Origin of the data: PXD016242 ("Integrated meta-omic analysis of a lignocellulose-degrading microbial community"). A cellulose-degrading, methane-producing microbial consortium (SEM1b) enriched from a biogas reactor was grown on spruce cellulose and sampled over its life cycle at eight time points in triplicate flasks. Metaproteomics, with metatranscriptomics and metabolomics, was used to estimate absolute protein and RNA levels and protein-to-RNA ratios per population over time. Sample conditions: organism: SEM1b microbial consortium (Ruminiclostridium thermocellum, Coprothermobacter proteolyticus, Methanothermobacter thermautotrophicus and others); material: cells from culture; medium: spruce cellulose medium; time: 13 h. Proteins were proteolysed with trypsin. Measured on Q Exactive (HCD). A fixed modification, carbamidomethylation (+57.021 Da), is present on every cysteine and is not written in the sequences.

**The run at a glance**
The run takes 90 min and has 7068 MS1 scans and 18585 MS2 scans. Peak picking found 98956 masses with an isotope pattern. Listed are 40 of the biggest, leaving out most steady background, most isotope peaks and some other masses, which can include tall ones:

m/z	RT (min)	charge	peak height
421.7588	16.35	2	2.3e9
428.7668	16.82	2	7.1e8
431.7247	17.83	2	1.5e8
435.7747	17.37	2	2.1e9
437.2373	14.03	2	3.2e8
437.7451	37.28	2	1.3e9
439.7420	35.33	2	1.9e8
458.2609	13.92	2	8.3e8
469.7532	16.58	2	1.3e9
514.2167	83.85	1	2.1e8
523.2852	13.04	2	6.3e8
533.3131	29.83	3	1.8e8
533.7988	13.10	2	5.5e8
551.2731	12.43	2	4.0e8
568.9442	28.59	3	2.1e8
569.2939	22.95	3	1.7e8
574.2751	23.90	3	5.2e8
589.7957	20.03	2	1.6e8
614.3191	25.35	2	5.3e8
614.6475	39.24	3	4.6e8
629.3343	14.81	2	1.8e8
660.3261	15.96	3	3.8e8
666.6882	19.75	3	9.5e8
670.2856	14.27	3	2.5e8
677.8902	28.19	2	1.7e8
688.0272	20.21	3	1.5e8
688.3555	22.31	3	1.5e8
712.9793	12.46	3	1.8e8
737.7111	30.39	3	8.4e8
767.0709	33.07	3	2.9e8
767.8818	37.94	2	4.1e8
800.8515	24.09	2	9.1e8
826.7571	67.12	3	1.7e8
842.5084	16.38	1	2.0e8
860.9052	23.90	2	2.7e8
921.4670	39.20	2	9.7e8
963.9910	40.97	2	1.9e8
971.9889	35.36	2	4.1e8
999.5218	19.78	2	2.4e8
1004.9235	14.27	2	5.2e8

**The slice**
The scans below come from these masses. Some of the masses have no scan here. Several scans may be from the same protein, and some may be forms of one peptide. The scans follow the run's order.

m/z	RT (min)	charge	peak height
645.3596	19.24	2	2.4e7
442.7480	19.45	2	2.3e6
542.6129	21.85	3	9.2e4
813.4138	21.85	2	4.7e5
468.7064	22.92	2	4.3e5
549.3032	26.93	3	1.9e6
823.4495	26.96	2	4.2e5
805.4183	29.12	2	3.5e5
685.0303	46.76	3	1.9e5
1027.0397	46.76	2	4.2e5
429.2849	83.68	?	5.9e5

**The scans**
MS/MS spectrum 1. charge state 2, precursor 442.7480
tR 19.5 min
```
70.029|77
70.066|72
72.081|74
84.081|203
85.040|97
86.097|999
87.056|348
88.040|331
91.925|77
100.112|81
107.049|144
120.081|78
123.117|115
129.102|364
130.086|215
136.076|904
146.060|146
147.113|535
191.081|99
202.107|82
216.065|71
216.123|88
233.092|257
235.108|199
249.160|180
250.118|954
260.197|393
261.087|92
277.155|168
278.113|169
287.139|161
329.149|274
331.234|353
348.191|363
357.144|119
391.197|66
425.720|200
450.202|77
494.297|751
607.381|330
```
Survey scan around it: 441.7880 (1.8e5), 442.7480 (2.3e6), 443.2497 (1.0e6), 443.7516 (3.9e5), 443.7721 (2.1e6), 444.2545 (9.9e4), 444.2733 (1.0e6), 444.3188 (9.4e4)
Fragment ions:
147.11,y1 +K
260.20,y2 +L
331.23,y3 +A
494.30,y4 +Y
607.38,y5 +I
278.11,b2 +NY
391.20,b3 +I
129.10,y1-H2O
130.09,y1-NH3
261.09,b2-NH3
87.06,a1
250.12,a2
235.11,internal YA
249.16,internal YI-CO
277.16,internal YI
348.19,internal IYA
84.08,K-NH3 immonium
86.10,L/I immonium
136.08,Y immonium
Suggested sequence: NYIYALK
Chance of being right: 0.99
From: UPF0033 domain-containing protein (COPRO5265_0211, B5Y733, Coprothermobacter proteolyticus)

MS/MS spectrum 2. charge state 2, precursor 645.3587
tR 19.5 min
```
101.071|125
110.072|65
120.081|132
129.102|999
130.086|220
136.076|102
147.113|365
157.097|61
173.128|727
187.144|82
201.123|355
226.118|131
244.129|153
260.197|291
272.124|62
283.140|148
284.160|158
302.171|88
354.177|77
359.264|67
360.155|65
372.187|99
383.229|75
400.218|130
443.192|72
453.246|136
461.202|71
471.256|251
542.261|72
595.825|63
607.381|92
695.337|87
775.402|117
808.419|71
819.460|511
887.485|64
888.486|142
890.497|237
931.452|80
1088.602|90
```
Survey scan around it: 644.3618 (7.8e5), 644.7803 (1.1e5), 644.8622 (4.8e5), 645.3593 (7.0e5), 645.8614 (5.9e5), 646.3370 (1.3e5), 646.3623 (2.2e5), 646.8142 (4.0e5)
Fragment ions:
147.11,y1 +K
887.49,y8
201.12,b2 +TV
302.17,b3 +T
129.10,y1-H2O
130.09,y1-NH3
284.16,b3-H2O
383.23,b4-H2O
173.13,a2
888.49,y8 13C
Suggested sequence: TVTVIVDNEVAK isolated at M+2
Chance of being right: 0.50
Alternatives: KEIGGEAVM[+15.9949]VLK (0.10); TVTVIVDN[+0.9840]EVAK isolated at M+1 (0.10)
From: UPF0033 domain-containing protein (COPRO5265_0211, B5Y733, Coprothermobacter proteolyticus), if the peptide is right

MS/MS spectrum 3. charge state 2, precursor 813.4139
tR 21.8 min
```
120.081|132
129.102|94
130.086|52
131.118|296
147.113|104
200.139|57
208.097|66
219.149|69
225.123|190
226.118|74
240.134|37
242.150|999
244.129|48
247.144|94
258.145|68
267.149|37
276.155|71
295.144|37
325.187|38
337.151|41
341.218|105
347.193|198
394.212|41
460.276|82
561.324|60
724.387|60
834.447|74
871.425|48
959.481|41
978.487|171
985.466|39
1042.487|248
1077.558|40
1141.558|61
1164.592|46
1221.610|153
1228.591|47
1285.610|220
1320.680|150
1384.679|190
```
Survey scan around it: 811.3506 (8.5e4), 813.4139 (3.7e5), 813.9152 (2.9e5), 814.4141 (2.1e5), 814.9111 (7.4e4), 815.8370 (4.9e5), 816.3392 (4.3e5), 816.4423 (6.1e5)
Fragment ions:
147.11,y1 +K
276.16,y2 +E
347.19,y3 +A
460.28,y4 +I
561.32,y5 +T
724.39,y6 +Y
871.43,y7 +M[+15.9949]
985.47,y8 +N
1042.49,y9 +G
1141.56,y10 +V
1228.59,y11 +S
1285.61,y12 +G
1384.68,y13 +V
242.15,b2 +LQ
341.22,b3 +V
129.10,y1-H2O
130.09,y1-NH3
258.15,y2-H2O
978.49,y9-CH4SO
1077.56,y10-CH4SO
1164.59,y11-CH4SO
1221.61,y12-CH4SO
1320.68,y13-CH4SO
225.12,b2-NH3
226.12,internal VGS-H2O
244.13,internal VGS
Suggested sequence: LQVGSVGNM[+15.9949]YTIAEK
Chance of being right: 0.99
From: UPF0033 domain-containing protein (COPRO5265_0211, B5Y733, Coprothermobacter proteolyticus)

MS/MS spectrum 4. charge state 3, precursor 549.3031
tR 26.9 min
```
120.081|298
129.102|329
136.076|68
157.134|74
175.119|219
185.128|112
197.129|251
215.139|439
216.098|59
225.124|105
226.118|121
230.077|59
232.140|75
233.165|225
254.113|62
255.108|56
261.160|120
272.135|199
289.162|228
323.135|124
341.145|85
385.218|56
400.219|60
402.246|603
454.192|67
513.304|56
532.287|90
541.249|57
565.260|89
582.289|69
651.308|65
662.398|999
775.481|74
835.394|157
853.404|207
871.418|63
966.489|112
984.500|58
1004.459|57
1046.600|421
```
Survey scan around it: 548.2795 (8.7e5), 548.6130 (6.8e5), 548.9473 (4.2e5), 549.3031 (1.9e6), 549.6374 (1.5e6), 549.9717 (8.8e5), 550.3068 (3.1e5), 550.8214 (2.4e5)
Fragment ions:
175.12,y1 +R
289.16,y2 +N
402.25,y3 +L
662.40,y5 +IF
775.48,y6 +I
1046.60,y9 +PSS
871.42,b8
984.50,b9 +I
272.14,y2-NH3
385.22,y3-NH3
532.29,y4-NH3
225.12,b2-H2O
454.19,b4-H2O
582.29,b5-H2O
853.40,b8-H2O
966.49,b9-H2O
215.14,a2
230.08,internal DN
233.17,internal IF-CO
261.16,internal IF
400.22,internal KPSS
120.08,F immonium
Suggested sequence: ELDNKPSSIIFLNR
Chance of being right: 0.90
From: UPF0033 domain-containing protein (COPRO5265_0211, B5Y733, Coprothermobacter proteolyticus)

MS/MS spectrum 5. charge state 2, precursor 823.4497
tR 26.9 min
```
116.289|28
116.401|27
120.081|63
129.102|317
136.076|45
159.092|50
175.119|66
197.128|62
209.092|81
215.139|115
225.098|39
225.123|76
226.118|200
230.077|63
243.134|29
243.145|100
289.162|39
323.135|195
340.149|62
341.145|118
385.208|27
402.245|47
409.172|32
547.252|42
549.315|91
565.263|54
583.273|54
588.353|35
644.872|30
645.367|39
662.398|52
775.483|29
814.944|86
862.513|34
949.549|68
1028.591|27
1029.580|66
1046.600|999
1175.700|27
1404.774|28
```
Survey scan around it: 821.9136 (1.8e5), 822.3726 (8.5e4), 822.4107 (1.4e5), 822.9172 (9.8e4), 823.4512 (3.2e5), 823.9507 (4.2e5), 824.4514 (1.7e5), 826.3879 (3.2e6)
Same neutral mass as scan 4, at another charge and at about the same time. The peaks in common include that scan's y1, y2, y3, y5, y6 and y9.
Fragment ions:
175.12,y1 +R
289.16,y2 +N
402.25,y3 +L
549.32,y4 +F
662.40,y5 +I
775.48,y6 +I
862.51,y7 +S
949.55,y8 +S
1046.60,y9 +P
644.87,y11^2+ +NK
243.13,b2 +EL
645.37,y5-NH3
1028.59,y9-H2O
1029.58,y9-NH3
225.12,b2-H2O
340.15,b3-H2O
583.27,b5-NH3
215.14,a2
230.08,internal DN
243.15,internal NK
385.21,internal PSSI
120.08,F immonium
Suggested sequence: ELDNKPSSIIFLNR
Chance of being right: 0.99
From: UPF0033 domain-containing protein (COPRO5265_0211, B5Y733, Coprothermobacter proteolyticus)

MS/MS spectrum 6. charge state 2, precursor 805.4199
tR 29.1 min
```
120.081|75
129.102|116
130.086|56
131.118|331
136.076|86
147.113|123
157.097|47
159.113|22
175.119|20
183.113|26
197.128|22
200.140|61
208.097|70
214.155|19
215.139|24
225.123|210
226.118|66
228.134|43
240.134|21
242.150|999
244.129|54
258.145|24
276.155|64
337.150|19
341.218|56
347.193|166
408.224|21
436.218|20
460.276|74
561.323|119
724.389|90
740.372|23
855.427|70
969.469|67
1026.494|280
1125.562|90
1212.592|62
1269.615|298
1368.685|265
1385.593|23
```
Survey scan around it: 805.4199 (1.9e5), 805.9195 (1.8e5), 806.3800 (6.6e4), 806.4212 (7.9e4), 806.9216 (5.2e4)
Compared with scan 3, the neutral mass is about 15.99 Da lighter. Recurring here: that scan's b2, b3, y1, y2, y3, y4, y5 and y6. Shifted by that mass: that scan's y7 to 855.43, y8 to 969.47, y9 to 1026.49, y10 to 1125.56, y11 to 1212.59.
Fragment ions:
147.11,y1 +K
276.16,y2 +E
347.19,y3 +A
460.28,y4 +I
561.32,y5 +T
724.39,y6 +Y
855.43,y7 +M
969.47,y8 +N
1026.49,y9 +G
1125.56,y10 +V
1212.59,y11 +S
1269.62,y12 +G
1368.69,y13 +V
242.15,b2 +LQ
341.22,b3 +V
129.10,y1-H2O
130.09,y1-NH3
258.15,y2-H2O
225.12,b2-NH3
214.16,a2
157.10,internal VG
197.13,internal TI-H2O
200.14,internal QV-CO
215.14,internal TI
226.12,internal VGS-H2O
228.13,internal QV
244.13,internal VGS
136.08,Y immonium
Suggested sequence: LQVGSVGNMYTIAEK
Chance of being right: 0.99
From: UPF0033 domain-containing protein (COPRO5265_0211, B5Y733, Coprothermobacter proteolyticus)

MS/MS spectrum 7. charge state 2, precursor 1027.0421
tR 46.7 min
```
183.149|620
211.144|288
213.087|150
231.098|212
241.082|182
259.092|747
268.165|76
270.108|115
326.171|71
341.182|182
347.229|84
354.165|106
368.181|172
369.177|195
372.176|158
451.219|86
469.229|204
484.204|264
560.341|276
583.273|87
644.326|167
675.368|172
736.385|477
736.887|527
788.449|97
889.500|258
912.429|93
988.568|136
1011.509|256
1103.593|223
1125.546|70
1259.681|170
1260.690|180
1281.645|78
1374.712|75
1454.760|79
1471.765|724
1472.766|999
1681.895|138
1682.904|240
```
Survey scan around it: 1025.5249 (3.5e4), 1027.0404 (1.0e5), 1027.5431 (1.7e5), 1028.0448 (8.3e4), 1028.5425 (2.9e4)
Fragment ions:
347.23,y3 +TVK
560.34,y6 +GGV
675.37,y7 +D
788.45,y8 +I
889.50,y9 +T
988.57,y10 +V
1103.59,y11 +D
1259.68,y13 +GV
1374.71,y14 +D
1471.77,y15 +P
736.39,y15^2+
1681.90,y17 +PI
259.09,b2 +EE
372.18,b3 +I
469.23,b4 +P
241.08,b2-H2O
354.17,b3-H2O
451.22,b4-H2O
231.10,a2
183.15,internal IP-CO
211.14,internal IP
213.09,internal PD
270.11,internal PDG
326.17,internal IPD
369.18,internal PDGV
484.20,internal PDGVD
583.27,internal PDGVDV
736.89,y15^2+ 13C
1260.69,y13 13C
1472.77,y15 13C
1682.90,y17 13C
Suggested sequence: EEIPIPDGVDVTIDGGVTVK
Chance of being right: 0.99
From: Large ribosomal subunit protein uL6 (rpl6, O26127, Methanothermobacter thermautotrophicus)

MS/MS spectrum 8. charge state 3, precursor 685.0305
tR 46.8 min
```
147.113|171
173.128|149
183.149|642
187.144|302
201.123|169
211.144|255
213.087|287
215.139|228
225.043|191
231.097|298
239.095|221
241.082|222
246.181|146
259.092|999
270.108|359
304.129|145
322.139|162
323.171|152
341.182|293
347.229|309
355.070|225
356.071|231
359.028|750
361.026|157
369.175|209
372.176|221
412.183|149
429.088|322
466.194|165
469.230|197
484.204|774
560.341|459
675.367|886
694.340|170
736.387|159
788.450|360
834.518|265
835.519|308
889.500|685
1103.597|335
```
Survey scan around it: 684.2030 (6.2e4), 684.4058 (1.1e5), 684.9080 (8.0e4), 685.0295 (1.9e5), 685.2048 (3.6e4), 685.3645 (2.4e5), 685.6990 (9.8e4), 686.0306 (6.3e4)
The same neutral mass as scan 7, at another charge and at about the same time. Shared peaks include that scan's b4, y3, y6, y7, y8, y9, y11 and y15^2+.
Fragment ions:
147.11,y1 +K
246.18,y2 +V
347.23,y3 +T
560.34,y6 +GGV
675.37,y7 +D
788.45,y8 +I
889.50,y9 +T
1103.60,y11 +DV
736.39,y15^2+
259.09,b2 +EE
372.18,b3 +I
469.23,b4 +P
215.14,y4-NH3^2+
241.08,b2-H2O
231.10,a2
173.13,internal VT-CO
183.15,internal IP-CO
201.12,internal VT
211.14,internal IP
213.09,internal PD
270.11,internal PDG
369.18,internal PDGV
484.20,internal PDGVD
Suggested sequence: EEIPIPDGVDVTIDGGVTVK
Chance of being right: 0.99
From: Large ribosomal subunit protein uL6 (rpl6, O26127, Methanothermobacter thermautotrophicus)

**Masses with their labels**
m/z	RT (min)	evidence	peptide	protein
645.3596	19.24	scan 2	TVTVIVDNEVAK isolated at M+2 (uncertain)	UPF0033 domain-containing protein (B5Y733), if the peptide is right
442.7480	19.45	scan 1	NYIYALK	UPF0033 domain-containing protein (B5Y733)
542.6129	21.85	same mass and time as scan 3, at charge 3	LQVGSVGNM[+15.9949]YTIAEK	UPF0033 domain-containing protein (B5Y733)
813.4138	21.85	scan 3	LQVGSVGNM[+15.9949]YTIAEK	UPF0033 domain-containing protein (B5Y733)
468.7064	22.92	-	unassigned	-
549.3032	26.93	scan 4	ELDNKPSSIIFLNR	UPF0033 domain-containing protein (B5Y733)
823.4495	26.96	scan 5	ELDNKPSSIIFLNR	UPF0033 domain-containing protein (B5Y733)
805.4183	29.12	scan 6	LQVGSVGNMYTIAEK	UPF0033 domain-containing protein (B5Y733)
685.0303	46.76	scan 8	EEIPIPDGVDVTIDGGVTVK	rpl6
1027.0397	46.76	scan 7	EEIPIPDGVDVTIDGGVTVK	rpl6
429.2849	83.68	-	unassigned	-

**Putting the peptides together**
- Scans 1, 3, 4, 5 and 6: 3 peptides of UPF0033 domain-containing protein (COPRO5265_0211, B5Y733, Coprothermobacter proteolyticus). These scans cover residues 125-145 and 186-200 of its 209 residues. Scan 2 may belong here too.